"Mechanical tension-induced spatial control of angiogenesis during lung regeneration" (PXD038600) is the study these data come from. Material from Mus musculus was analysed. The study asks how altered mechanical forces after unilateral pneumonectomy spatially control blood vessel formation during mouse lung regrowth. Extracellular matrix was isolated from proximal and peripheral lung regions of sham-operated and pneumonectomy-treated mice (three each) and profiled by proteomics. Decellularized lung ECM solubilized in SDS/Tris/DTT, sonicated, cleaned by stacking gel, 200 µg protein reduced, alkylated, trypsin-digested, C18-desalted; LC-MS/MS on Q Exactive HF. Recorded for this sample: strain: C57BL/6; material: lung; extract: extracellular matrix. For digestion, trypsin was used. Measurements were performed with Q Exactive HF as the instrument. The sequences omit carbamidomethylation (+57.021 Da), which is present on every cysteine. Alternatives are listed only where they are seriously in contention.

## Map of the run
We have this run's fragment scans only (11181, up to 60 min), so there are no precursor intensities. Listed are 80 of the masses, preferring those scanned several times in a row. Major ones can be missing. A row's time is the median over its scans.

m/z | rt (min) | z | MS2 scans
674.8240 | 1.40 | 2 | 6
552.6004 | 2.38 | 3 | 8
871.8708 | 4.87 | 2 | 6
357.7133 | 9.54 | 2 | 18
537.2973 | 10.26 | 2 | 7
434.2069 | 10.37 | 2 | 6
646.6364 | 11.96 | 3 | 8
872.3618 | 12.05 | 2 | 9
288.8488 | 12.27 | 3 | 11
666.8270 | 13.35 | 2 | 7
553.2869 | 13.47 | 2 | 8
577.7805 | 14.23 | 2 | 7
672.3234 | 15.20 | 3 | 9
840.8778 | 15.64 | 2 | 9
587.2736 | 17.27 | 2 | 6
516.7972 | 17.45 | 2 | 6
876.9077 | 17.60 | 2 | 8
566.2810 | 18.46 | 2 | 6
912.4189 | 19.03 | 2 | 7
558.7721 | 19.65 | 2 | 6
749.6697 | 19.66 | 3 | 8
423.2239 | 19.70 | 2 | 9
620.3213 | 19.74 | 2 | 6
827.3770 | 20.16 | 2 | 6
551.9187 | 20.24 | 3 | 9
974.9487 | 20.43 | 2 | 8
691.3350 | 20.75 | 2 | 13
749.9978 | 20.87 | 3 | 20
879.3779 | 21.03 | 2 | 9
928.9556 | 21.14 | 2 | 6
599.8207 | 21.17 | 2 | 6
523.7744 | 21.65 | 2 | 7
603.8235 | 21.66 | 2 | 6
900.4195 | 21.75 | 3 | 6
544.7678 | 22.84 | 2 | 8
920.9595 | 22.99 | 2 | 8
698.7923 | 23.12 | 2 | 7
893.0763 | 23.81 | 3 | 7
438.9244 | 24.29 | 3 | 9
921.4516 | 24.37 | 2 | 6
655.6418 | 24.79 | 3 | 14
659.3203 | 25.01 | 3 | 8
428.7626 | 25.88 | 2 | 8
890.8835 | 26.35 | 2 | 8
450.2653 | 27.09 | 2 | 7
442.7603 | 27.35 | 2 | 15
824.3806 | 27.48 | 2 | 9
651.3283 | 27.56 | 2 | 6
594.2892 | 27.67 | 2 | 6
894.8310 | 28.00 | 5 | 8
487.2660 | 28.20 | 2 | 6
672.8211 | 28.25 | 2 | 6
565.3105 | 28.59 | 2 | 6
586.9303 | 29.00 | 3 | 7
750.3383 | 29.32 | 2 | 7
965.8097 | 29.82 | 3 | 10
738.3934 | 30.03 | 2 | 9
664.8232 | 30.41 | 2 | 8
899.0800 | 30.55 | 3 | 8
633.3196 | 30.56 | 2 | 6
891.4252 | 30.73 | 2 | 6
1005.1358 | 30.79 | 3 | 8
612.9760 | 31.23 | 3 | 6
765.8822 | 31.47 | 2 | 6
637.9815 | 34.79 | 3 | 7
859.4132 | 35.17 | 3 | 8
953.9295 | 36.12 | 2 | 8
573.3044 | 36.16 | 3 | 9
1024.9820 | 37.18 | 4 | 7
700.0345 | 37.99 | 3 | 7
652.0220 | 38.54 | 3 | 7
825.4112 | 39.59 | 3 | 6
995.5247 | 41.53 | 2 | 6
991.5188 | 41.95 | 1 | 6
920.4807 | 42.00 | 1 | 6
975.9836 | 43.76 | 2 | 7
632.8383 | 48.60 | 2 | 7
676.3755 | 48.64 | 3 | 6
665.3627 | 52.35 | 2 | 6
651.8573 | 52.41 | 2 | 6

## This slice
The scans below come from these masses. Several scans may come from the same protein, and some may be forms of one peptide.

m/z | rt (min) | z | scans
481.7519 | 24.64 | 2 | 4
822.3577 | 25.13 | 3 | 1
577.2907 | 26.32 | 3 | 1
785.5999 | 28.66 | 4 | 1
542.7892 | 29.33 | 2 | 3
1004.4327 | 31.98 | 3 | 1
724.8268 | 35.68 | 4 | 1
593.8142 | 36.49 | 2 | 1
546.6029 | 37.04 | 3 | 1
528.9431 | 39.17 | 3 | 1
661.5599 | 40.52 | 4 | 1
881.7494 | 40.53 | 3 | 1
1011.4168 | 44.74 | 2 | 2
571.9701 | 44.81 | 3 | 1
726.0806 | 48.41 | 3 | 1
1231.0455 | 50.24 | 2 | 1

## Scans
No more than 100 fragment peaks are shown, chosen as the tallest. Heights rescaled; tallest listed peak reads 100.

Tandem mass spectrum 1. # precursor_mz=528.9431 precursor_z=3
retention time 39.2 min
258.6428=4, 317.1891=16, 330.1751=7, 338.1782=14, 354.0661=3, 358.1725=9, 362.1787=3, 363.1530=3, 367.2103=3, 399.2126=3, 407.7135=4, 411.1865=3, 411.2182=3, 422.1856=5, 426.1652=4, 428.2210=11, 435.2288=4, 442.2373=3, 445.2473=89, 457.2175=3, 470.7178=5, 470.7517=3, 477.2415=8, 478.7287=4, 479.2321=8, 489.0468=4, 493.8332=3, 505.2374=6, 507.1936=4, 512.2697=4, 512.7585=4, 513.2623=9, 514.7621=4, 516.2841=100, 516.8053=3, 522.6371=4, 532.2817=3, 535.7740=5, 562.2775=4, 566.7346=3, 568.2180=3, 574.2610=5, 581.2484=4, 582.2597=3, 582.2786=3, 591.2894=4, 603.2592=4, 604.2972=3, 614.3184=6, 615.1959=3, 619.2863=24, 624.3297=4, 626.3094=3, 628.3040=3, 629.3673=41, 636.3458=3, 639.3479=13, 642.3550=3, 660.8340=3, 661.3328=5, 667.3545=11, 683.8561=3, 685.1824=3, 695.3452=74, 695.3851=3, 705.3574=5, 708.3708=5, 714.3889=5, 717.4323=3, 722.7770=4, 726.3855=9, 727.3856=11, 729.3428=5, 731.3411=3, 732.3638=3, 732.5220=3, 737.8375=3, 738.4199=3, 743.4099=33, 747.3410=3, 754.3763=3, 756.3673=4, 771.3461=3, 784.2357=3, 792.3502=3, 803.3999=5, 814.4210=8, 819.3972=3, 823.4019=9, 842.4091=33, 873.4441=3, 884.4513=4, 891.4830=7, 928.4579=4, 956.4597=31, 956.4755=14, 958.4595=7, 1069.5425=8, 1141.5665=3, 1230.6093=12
Candidates:
1) SLHPPYFNLAQAAR, 99%
Fragment ions: 516.2841 y(5); 445.2473 y(4); 695.3452 b(6); 629.3673 y(6); 743.4099 y(7); 842.4091 b(7); 956.4597 b(8); 317.1891 y(3); 338.1782 b(3); 1230.6093 y(11)-NH3; 667.3545 a(6); 428.2210 y(4)-NH3; 358.1725 internal PPY; 726.3855 y(7)-NH3; 1069.5425 b(9); 814.4210 a(7); 505.2374 internal PPYF; 661.3328 b(12)-H2O++; 435.2288 b(4); 624.3297 y(11)++; 928.4579 a(8); 258.6428 y(5)++; 478.7287 b(8)++; 562.2775 b(10)-NH3++; 532.2817 b(5); 732.3638 internal PPYFNL; 873.4441 y(8)-NH3; 626.3094 b(11)-NH3++

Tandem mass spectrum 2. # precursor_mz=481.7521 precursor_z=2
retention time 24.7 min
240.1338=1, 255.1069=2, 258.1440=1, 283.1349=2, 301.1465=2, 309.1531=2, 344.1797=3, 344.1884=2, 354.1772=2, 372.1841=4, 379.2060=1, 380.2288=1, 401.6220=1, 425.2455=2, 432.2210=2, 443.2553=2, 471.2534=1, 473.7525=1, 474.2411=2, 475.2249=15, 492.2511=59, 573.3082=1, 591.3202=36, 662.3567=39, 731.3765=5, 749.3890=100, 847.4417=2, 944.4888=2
Candidates: no confident match

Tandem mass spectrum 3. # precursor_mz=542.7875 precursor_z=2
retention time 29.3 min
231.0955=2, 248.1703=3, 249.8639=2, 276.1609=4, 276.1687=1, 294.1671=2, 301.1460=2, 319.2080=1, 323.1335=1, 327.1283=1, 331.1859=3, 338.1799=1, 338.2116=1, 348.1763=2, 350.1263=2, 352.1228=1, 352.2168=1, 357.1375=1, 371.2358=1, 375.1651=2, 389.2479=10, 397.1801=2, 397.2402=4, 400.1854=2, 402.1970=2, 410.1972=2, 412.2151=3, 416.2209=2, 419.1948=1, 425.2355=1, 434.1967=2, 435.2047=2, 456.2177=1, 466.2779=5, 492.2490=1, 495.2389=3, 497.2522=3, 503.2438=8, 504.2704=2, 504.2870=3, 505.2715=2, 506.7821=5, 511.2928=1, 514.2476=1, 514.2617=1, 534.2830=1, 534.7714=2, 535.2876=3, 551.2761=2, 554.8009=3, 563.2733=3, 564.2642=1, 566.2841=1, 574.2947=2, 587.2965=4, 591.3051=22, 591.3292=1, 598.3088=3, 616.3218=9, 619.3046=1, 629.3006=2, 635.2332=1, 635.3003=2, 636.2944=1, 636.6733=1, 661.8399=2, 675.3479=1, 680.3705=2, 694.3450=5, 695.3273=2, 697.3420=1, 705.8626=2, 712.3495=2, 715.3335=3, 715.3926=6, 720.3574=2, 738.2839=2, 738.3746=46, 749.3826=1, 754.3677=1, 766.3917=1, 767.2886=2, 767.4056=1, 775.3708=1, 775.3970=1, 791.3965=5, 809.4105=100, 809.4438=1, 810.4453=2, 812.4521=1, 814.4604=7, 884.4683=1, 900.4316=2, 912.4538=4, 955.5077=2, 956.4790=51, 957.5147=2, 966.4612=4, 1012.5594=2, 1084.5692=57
Candidates:
1) KFAFSDTLR, 99%
Fragment ions: 809.4105 y(7); 1084.5692 precursor; 956.4790 y(8); 738.3746 y(6); 591.3051 y(5); 389.2479 y(3); 791.3965 y(7)-H2O; 504.2704 y(4); 720.3574 y(6)-H2O; 276.1687 b(2); 371.2358 y(3)-H2O; 319.2080 a(3)

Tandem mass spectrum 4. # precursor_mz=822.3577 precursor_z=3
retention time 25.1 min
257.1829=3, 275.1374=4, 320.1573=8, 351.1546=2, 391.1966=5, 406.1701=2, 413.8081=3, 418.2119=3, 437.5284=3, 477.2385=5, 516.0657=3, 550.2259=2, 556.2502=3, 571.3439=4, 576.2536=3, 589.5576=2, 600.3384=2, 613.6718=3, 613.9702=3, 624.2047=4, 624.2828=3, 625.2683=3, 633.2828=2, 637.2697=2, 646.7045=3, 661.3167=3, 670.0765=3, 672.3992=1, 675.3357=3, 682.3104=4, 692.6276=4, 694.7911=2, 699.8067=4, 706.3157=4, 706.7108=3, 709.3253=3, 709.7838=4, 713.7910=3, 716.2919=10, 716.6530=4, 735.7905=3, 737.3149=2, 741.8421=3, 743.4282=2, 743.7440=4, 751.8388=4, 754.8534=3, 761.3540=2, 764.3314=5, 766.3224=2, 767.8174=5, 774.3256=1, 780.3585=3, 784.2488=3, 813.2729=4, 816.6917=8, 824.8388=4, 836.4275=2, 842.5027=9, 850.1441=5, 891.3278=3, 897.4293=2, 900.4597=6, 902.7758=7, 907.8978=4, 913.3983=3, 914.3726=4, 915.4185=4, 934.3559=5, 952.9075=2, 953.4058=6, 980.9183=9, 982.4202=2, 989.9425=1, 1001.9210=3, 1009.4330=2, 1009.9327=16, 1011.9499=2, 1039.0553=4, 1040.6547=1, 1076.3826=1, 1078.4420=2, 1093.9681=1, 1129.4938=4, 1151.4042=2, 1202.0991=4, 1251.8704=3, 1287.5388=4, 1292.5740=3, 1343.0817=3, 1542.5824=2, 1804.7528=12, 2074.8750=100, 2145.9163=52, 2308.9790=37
Candidates:
1) GVYAGGGVCINCQHNTAGVNCEK, 99%
Fragment ions: 2074.8750 y(19); 2145.9163 y(20); 2308.9790 y(21); 1804.7528 y(15); 980.9183 y(17)++; 320.1573 b(3); 816.6917 precursor-NH3+++; 391.1966 b(4); 706.3157 y(6); 1129.4938 y(10); 556.2502 y(10)-H2O++; 550.2259 y(4); 1009.4330 y(18)++; 766.3224 y(13)++; 737.3149 b(14)++

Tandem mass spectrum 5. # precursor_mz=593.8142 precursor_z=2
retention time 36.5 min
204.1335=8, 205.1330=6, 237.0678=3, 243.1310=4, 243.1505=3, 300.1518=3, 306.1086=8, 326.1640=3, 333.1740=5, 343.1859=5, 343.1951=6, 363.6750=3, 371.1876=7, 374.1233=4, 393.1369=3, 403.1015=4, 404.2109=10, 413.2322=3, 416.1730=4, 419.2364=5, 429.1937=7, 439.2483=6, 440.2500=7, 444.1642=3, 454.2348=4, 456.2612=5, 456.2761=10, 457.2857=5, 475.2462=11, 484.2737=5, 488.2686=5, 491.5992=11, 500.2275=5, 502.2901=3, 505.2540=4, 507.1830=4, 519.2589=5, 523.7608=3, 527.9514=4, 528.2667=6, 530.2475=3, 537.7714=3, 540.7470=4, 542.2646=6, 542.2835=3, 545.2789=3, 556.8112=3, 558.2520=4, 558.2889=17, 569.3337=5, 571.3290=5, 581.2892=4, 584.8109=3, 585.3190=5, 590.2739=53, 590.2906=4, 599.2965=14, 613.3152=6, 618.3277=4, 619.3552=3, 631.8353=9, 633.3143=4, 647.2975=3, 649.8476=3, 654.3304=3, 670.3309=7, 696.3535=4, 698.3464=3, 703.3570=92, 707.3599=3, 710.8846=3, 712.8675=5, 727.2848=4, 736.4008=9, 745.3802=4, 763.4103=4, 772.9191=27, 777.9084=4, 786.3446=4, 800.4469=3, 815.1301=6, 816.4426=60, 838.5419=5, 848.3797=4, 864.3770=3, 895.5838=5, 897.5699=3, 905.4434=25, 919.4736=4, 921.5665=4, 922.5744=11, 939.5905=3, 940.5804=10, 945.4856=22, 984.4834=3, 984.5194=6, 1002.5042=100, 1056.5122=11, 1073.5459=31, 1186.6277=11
Candidates:
1) IQELEGQLEK, 98%
Fragment ions: 703.3570 y(6); 816.4426 y(7); 1073.5459 y(9); 945.4856 y(8); 1186.6277 precursor; 1056.5122 y(9)-NH3; 456.2761 a(4); 371.1876 b(3); 670.3309 b(6); 429.1937 internal ELEG; 343.1951 a(3); 528.2667 y(9)-H2O++; 613.3152 b(5); 484.2737 b(4); 585.3190 a(5); 300.1518 internal LEG; 584.8109 precursor-H2O++

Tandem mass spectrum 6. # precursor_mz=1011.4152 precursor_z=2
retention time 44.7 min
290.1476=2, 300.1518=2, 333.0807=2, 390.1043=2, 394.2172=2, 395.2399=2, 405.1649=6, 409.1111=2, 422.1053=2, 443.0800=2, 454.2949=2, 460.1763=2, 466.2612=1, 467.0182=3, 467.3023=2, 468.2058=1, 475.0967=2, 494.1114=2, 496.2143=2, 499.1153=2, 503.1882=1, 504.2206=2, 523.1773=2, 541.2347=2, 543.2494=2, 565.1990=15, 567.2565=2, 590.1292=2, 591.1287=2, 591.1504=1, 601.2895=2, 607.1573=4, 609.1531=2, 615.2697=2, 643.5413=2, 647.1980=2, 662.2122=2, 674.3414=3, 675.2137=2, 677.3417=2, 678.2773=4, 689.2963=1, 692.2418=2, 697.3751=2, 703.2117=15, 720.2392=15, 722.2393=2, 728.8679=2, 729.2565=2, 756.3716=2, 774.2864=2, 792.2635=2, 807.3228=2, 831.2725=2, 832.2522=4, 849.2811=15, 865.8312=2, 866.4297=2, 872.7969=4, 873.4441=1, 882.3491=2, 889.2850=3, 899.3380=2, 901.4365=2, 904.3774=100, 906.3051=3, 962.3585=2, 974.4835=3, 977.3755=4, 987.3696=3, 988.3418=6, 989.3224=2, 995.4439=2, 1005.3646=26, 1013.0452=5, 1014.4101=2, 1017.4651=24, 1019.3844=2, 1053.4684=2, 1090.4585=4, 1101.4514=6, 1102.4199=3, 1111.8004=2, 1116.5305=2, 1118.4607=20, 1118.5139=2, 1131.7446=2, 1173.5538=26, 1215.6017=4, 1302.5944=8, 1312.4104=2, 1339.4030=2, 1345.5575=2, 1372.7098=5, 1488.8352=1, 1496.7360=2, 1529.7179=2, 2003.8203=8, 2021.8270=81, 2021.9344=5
Candidates:
1) GCDCNLEGVLPEICDDR, 99%
Fragment ions: 904.3774 y(7); 2021.8270 precursor; 1005.3646 b(9); 1173.5538 y(10); 1017.4651 y(8); 1118.4607 b(10); 720.2392 b(6); 703.2117 b(6)-NH3; 565.1990 y(4); 849.2811 b(7); 1302.5944 y(11); 405.1649 y(3); 988.3418 b(9)-NH3; 977.3755 a(9); 678.2773 y(5); 607.1573 b(5); 1090.4585 a(10); 832.2522 b(7)-NH3; 889.2850 b(8)-NH3; 906.3051 b(8); 987.3696 b(9)-H2O; 390.1043 internal DCN; 756.3716 y(13)-H2O++; 290.1476 y(2); 831.2725 b(7)-H2O; 807.3228 y(6); 692.2418 a(6); 1116.5305 y(9); 590.1292 b(5)-NH3; 300.1518 internal LEG; 1529.7179 y(13); 475.0967 b(4)-H2O; 333.0807 b(3); 503.1882 internal DCNL

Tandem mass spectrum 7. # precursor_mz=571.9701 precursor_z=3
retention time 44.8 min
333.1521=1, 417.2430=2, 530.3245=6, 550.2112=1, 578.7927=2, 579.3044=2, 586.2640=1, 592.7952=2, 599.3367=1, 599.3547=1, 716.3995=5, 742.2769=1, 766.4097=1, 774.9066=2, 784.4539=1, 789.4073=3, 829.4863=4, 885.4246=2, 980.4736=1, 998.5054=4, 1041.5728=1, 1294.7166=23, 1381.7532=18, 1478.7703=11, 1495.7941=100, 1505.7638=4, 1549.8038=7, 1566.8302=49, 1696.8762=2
Candidates:
1) FANSPRPDLWILER, 99%
Fragment ions: 1495.7941 y(12); 1566.8302 y(13); 1294.7166 y(10); 1381.7532 y(11); 1478.7703 y(12)-NH3; 1549.8038 y(13)-NH3; 530.3245 y(4); 716.3995 y(5); 998.5054 b(9); 829.4863 y(6); 774.9066 y(13)-H2O++; 592.7952 b(10)++; 885.4246 b(8); 417.2430 y(3); 1041.5728 y(8); 333.1521 b(3); 599.3367 y(9)++; 980.4736 b(9)-H2O

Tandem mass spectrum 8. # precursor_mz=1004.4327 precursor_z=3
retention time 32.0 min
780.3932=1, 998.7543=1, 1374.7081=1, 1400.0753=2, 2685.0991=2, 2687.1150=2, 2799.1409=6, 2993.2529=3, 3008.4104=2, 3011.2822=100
Candidates:
1) LVGGPAAQGSGHTIQGQFCDYCNSEDSR, 60%
Fragment ions: 3011.2822 precursor; 2799.1409 y(26); 1400.0753 y(26)++; 2685.0991 y(24); 998.7543 precursor-NH3+++; 780.3932 b(17)++; 1374.7081 b(15)

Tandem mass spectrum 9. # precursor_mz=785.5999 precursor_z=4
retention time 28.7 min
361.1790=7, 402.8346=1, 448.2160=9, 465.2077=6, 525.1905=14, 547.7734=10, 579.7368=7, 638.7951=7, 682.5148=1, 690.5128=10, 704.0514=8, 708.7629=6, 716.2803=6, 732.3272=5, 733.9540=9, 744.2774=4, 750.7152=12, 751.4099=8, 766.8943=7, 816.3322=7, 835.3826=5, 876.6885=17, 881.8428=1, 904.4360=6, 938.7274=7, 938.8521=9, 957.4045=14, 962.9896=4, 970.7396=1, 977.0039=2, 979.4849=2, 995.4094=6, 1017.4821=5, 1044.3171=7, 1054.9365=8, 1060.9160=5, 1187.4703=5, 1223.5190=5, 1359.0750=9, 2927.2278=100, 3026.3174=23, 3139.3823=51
Candidates:
1) LVGGPAAQGSGHTIQGQFCDYCNSEDSRK, 90%
Fragment ions: 2927.2278 y(27); 3139.3823 precursor; 3026.3174 y(28); 957.4045 y(26)+++; 938.8521 y(15)-NH3++; 751.4099 b(9); 579.7368 y(9)++; 361.1790 y(6)++; 708.7629 y(11)-NH3++; 995.4094 y(8); 835.3826 y(7); 1223.5190 y(21)++

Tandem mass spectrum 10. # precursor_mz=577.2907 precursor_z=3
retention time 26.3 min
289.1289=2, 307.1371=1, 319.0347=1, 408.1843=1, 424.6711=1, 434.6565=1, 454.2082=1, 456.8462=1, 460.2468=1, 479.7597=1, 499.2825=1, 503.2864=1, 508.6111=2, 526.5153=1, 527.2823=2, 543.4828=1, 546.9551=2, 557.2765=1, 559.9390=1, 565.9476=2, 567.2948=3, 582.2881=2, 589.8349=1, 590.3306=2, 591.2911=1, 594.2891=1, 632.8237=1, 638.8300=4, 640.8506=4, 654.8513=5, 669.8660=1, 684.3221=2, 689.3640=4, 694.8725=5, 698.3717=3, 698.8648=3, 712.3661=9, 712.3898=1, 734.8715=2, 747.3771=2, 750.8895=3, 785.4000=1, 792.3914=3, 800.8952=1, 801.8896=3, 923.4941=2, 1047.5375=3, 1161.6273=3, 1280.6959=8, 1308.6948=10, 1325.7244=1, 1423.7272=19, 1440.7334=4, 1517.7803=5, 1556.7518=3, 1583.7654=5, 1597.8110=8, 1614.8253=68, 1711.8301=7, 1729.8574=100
Candidates:
1) DPEVSRPRPELFCK, 99%
Fragment ions: 1729.8574 precursor; 1614.8253 y(13); 1423.7272 b(12); 712.3661 b(12)++; 1597.8110 y(13)-NH3; 1583.7654 b(13); 694.8725 y(11)++; 1517.7803 y(12); 638.8300 b(11)++; 792.3914 b(13)++; 750.8895 y(12)-NH3++; 567.2948 y(4); 582.2881 b(10)++; 684.3221 b(6); 289.1289 y(2)-H2O; 454.2082 y(3); 460.2468 b(8)-H2O++; 307.1371 y(2)

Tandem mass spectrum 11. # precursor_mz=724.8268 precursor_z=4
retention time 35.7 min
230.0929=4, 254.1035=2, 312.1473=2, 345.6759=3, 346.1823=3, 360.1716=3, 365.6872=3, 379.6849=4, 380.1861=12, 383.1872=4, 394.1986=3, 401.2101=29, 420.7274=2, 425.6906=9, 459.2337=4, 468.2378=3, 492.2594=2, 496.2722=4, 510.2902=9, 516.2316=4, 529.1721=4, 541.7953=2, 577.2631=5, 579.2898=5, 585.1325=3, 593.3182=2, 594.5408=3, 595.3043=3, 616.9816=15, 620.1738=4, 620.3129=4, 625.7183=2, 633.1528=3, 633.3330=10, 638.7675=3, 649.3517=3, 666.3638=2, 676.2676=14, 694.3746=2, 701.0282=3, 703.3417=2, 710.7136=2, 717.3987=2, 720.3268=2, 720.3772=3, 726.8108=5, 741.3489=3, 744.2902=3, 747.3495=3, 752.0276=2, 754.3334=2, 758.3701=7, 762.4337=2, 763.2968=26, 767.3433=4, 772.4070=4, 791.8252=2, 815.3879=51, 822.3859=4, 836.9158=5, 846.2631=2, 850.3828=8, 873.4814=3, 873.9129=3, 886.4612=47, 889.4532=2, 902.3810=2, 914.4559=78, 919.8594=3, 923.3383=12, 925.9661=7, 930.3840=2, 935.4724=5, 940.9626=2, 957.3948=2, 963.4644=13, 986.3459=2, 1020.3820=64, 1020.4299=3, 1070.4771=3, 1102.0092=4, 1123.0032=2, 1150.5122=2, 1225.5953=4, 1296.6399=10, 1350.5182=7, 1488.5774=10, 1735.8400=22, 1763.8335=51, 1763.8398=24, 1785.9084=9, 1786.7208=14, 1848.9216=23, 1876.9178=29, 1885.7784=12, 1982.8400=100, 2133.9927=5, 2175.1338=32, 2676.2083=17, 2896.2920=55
Candidates:
1) GYFRPHGVPVDALHGCIPCSCDPER, 99%
Fragment ions: 1982.8400 y(17); 914.4559 b(8); 1020.3820 y(8); 2896.2920 precursor; 815.3879 b(7); 886.4612 a(8); 401.2101 y(3); 1876.9178 b(17); 763.2968 y(6); 1763.8398 b(16); 1848.9216 a(17); 1735.8400 a(16); 2676.2083 y(23); 676.2676 y(5); 1786.7208 y(15); 1885.7784 y(16); 923.3383 y(7); 633.3330 internal PVDALH; 1296.6399 b(12); 758.3701 b(6); 1350.5182 y(11); 2133.9927 b(19); 496.2722 internal PVDAL; 620.1738 internal PCSCD; 1102.0092 b(20)-H2O++; 1225.5953 b(11); 379.6849 b(6)++; 383.1872 internal PVDA; 516.2316 y(4); 873.9129 b(16)-NH3++; 741.3489 b(6)-NH3; 744.2902 y(12)++; 720.3268 precursor-H2O++++; 791.8252 y(13)-H2O++

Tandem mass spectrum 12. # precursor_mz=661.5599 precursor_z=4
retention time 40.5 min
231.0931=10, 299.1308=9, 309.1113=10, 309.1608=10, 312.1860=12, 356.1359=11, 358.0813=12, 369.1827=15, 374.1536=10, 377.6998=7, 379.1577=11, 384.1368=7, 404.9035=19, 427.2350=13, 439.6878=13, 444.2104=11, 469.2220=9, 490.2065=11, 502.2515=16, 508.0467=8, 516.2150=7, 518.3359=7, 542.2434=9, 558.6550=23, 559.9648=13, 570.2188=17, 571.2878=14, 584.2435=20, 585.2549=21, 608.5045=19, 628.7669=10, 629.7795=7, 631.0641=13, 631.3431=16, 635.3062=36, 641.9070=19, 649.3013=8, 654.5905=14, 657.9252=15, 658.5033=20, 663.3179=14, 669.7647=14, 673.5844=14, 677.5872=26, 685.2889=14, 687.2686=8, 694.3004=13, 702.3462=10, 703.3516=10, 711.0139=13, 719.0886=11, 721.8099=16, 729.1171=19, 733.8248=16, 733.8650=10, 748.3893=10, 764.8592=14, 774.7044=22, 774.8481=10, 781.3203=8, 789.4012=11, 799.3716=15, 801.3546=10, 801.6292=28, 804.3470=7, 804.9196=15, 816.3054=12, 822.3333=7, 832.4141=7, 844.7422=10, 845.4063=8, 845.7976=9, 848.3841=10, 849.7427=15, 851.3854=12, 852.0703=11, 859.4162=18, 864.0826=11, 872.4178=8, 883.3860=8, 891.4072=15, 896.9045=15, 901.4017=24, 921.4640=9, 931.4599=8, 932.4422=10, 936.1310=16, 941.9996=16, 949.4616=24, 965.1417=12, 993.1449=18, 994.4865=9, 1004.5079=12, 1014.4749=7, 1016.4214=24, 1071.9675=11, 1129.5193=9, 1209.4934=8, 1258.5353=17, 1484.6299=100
Candidates:
1) KLDDYLNSPLPEEIDTNTHGDEK, 99%
Fragment ions: 1484.6299 y(13); 635.3062 b(5); 949.4616 b(8); 901.4017 y(8); 1016.4214 y(9); 585.2549 y(5); 1258.5353 y(11); 733.8248 y(13)-H2O++; 891.4072 y(16)++; 799.3716 y(14)++; 571.2878 b(10)-H2O++; 685.2889 y(12)-H2O++; 694.3004 y(12)++; 444.2104 internal IDTN; 748.3893 b(6); 932.4422 b(8)-NH3; 801.3546 y(21)+++; 374.1536 y(3)-NH3; 1129.5193 y(10); 921.4640 a(8); 845.4063 b(7)-NH3; 931.4599 b(8)-H2O; 883.3860 y(8)-H2O; 629.7795 y(11)++

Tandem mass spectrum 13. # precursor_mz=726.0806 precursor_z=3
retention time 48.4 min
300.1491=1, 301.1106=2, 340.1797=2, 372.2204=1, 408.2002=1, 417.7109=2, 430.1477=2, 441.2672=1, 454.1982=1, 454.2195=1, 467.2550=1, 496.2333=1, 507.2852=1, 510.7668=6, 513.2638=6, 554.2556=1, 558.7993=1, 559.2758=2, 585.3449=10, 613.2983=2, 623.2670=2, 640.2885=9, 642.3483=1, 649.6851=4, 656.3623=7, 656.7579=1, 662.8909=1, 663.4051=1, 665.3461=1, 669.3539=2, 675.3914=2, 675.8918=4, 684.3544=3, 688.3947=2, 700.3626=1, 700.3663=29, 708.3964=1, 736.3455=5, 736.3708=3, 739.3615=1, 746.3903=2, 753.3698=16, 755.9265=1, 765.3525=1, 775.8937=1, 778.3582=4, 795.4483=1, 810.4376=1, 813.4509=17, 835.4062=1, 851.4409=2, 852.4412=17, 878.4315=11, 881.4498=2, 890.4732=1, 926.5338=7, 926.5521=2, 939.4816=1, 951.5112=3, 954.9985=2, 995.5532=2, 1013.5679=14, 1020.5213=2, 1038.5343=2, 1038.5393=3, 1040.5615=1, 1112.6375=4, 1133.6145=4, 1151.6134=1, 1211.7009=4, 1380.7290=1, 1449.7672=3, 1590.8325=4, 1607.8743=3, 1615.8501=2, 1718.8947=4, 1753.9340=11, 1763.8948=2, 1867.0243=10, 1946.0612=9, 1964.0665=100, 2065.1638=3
Candidates:
1) IVPLENGEIVVSLIN[Deamidated]GRPGAK, 99%
Fragment ions: 1964.0665 y(19); 700.3663 y(7); 813.4509 y(8); 852.4412 b(8); 1013.5679 y(10); 1753.9340 y(17); 1867.0243 y(18); 585.3449 y(6); 640.2885 internal PLENGE; 1946.0612 y(19)-H2O; 926.5338 y(9); 1112.6375 y(11); 1211.7009 y(12); 1607.8743 y(16)-NH3; 995.5532 y(10)-H2O; 301.1106 internal ENG; 507.2852 y(10)++; 662.8909 y(13)++; 835.4062 b(8)-NH3; 755.9265 y(15)++; 372.2204 y(4); 441.2672 internal EIVV

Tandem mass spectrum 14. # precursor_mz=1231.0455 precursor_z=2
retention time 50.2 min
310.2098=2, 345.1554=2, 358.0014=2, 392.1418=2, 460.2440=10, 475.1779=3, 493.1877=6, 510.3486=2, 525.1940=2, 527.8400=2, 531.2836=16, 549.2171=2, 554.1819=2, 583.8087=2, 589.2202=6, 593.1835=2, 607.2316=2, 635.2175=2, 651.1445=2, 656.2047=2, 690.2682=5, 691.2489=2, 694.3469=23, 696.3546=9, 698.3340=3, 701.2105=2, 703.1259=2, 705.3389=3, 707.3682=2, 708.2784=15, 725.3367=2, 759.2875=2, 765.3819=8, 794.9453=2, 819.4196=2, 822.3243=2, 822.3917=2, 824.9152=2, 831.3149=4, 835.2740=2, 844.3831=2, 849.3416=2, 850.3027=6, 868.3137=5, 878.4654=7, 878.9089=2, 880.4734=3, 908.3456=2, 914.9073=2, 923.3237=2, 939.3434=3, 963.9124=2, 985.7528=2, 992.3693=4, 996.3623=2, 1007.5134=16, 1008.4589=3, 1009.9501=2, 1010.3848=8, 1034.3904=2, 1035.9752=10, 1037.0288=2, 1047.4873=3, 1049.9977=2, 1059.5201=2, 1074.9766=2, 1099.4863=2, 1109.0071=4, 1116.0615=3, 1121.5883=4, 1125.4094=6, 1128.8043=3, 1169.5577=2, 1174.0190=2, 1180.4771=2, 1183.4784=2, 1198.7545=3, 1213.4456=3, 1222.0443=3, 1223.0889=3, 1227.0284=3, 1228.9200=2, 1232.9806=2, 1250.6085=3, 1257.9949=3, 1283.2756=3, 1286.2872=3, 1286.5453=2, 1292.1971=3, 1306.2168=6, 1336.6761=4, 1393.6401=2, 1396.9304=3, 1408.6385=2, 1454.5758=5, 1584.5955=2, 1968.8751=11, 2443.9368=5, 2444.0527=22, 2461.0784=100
Candidates:
1) DEFTNTCAADSEIELAYADVAR, 99%
Fragment ions: 2461.0784 precursor; 694.3469 y(6); 531.2836 y(5); 1007.5134 y(9); 708.2784 b(6); 1968.8751 y(18); 460.2440 y(4); 765.3819 y(7); 1010.3848 b(9); 878.4654 y(8); 589.2202 b(5)-H2O; 850.3027 b(7)-H2O; 493.1877 b(4); 1125.4094 b(10); 1454.5758 b(13); 868.3137 b(7); 690.2682 b(6)-H2O; 992.3693 b(9)-H2O; 1109.0071 y(20)++; 1336.6761 y(12); 1222.0443 precursor-H2O++; 475.1779 b(4)-H2O; 939.3434 b(8); 607.2316 b(5); 392.1418 b(3); 691.2489 b(6)-NH3

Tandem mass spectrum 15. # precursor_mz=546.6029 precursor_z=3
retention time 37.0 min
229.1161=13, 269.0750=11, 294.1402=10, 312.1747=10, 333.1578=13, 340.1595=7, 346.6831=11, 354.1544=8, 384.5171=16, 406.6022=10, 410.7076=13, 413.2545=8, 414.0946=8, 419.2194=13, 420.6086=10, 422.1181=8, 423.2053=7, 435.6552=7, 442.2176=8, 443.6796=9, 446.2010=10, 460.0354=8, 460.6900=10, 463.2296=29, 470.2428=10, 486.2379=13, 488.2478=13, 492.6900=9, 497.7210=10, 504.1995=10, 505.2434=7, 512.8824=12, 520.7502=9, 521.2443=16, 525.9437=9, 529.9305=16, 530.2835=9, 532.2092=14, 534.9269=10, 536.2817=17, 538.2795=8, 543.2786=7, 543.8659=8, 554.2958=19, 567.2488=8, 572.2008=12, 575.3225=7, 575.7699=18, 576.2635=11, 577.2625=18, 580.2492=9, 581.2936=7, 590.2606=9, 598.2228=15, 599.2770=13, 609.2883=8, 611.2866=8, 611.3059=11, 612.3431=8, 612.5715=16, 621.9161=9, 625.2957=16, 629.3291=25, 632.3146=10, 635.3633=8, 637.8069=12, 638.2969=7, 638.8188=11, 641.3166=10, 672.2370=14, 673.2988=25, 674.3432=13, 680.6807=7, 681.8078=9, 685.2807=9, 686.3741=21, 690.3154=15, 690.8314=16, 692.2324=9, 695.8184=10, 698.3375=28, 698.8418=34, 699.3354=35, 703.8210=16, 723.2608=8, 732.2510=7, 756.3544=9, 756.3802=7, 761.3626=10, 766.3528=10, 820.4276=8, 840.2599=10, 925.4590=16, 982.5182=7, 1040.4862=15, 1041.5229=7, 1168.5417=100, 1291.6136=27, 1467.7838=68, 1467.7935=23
Candidates:
1) ELNLQDFSHLEHR, 99%
Fragment ions: 1168.5417 y(9); 698.8418 y(11)++ isotope; 463.2296 y(7)++; 698.3375 y(11)++; 554.2958 y(4); 575.7699 y(9)-H2O++; 925.4590 y(7); 1040.4862 y(8); 576.2635 y(9)-NH3++; 761.3626 y(6)-NH3; 632.3146 y(10)-H2O++; 641.3166 y(10)++; 312.1747 y(2); 520.7502 y(8)++; 423.2053 y(3)-H2O; 581.2936 b(5)-NH3

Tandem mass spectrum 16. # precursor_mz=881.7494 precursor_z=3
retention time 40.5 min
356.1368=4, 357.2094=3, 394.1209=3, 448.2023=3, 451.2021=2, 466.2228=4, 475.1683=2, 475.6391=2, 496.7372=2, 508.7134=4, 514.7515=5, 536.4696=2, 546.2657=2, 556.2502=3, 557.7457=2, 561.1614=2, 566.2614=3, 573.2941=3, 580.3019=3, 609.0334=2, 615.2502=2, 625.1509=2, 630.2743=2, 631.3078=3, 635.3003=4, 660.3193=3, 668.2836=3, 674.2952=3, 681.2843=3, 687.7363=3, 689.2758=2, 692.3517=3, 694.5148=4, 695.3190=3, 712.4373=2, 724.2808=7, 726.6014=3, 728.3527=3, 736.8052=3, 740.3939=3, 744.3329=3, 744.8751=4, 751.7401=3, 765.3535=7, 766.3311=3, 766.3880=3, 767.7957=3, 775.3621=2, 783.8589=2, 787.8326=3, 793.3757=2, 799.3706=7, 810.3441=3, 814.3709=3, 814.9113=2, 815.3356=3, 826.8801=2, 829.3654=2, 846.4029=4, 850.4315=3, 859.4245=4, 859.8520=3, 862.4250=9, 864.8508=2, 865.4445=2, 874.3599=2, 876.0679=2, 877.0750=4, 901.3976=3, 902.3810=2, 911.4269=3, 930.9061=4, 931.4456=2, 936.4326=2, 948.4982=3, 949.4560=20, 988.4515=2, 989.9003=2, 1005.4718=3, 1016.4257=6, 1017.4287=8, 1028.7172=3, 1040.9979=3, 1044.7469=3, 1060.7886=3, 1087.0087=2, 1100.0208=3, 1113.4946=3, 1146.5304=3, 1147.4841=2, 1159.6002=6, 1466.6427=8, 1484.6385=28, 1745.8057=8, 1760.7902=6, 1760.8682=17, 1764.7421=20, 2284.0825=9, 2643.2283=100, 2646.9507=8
Same neutral mass as scan 12, in a different charge state and at about the same time. The peaks in common include that scan's b(5), b(8), y(8), y(9), y(13) and y(14)++.
Candidates:
1) KLDDYLNSPLPEEIDTNTHGDEK, 90%
Fragment ions: 2643.2283 precursor; 1484.6385 y(13); 949.4560 b(8); 862.4250 b(7); 1466.6427 y(13)-H2O; 799.3706 y(14)++; 1159.6002 b(10); 1016.4257 y(9); 514.7515 b(9)-H2O++; 508.7134 y(9)++; 466.2228 b(8)-H2O++; 635.3003 b(5); 448.2023 y(4); 901.3976 y(8); 556.2502 y(10)-H2O++; 357.2094 b(3); 394.1209 internal DDY; 580.3019 b(10)++; 451.2021 y(8)++; 931.4456 b(8)-H2O; 876.0679 precursor-NH3+++

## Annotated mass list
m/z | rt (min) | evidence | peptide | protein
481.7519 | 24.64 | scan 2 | no label | -
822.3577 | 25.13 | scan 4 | GVYAGGGVCINCQHNTAGVNCEK | Lama3
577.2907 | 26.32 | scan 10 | DPEVSRPRPELFCK | Lama3
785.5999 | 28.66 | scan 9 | LVGGPAAQGSGHTIQGQFCDYCNSEDSRK | Lama3
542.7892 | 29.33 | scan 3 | KFAFSDTLR | Lama3
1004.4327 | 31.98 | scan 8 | LVGGPAAQGSGHTIQGQFCDYCNSEDSR (uncertain) | Lama3, if the peptide is right
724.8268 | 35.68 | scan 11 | GYFRPHGVPVDALHGCIPCSCDPER | Lama3
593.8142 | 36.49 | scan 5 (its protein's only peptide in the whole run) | IQELEGQLEK | Cenpf (rests on one peptide)
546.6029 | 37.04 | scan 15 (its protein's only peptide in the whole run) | ELNLQDFSHLEHR | Carmil1 (rests on one peptide)
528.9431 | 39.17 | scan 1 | SLHPPYFNLAQAAR | Lama3
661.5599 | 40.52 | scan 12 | KLDDYLNSPLPEEIDTNTHGDEK | Clic5
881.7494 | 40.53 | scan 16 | KLDDYLNSPLPEEIDTNTHGDEK | Clic5
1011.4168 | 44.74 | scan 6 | GCDCNLEGVLPEICDDR | Lama3
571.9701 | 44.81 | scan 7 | FANSPRPDLWILER | Lama3
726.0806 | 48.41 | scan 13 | IVPLENGEIVVSLIN[Deamidated]GRPGAK | Lama3
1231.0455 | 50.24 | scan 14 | DEFTNTCAADSEIELAYADVAR | Clic5

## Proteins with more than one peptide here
- Scans 1, 3, 4, 6, 7, 9, 10, 11 and 13: 9 peptides of Laminin subunit alpha-3 (Lama3, Q61789). These scans cover residues 43-56, 67-109, 157-170, 218-247, 379-401, 405-429 and 487-503 of its 3330 residues. Scan 8 may belong here too.
- Scans 12, 14 and 16: 2 peptides of Chloride intracellular channel protein 5 (Clic5, Q8BXK9). These scans cover residues 147-169 and 225-246 of its 251 residues.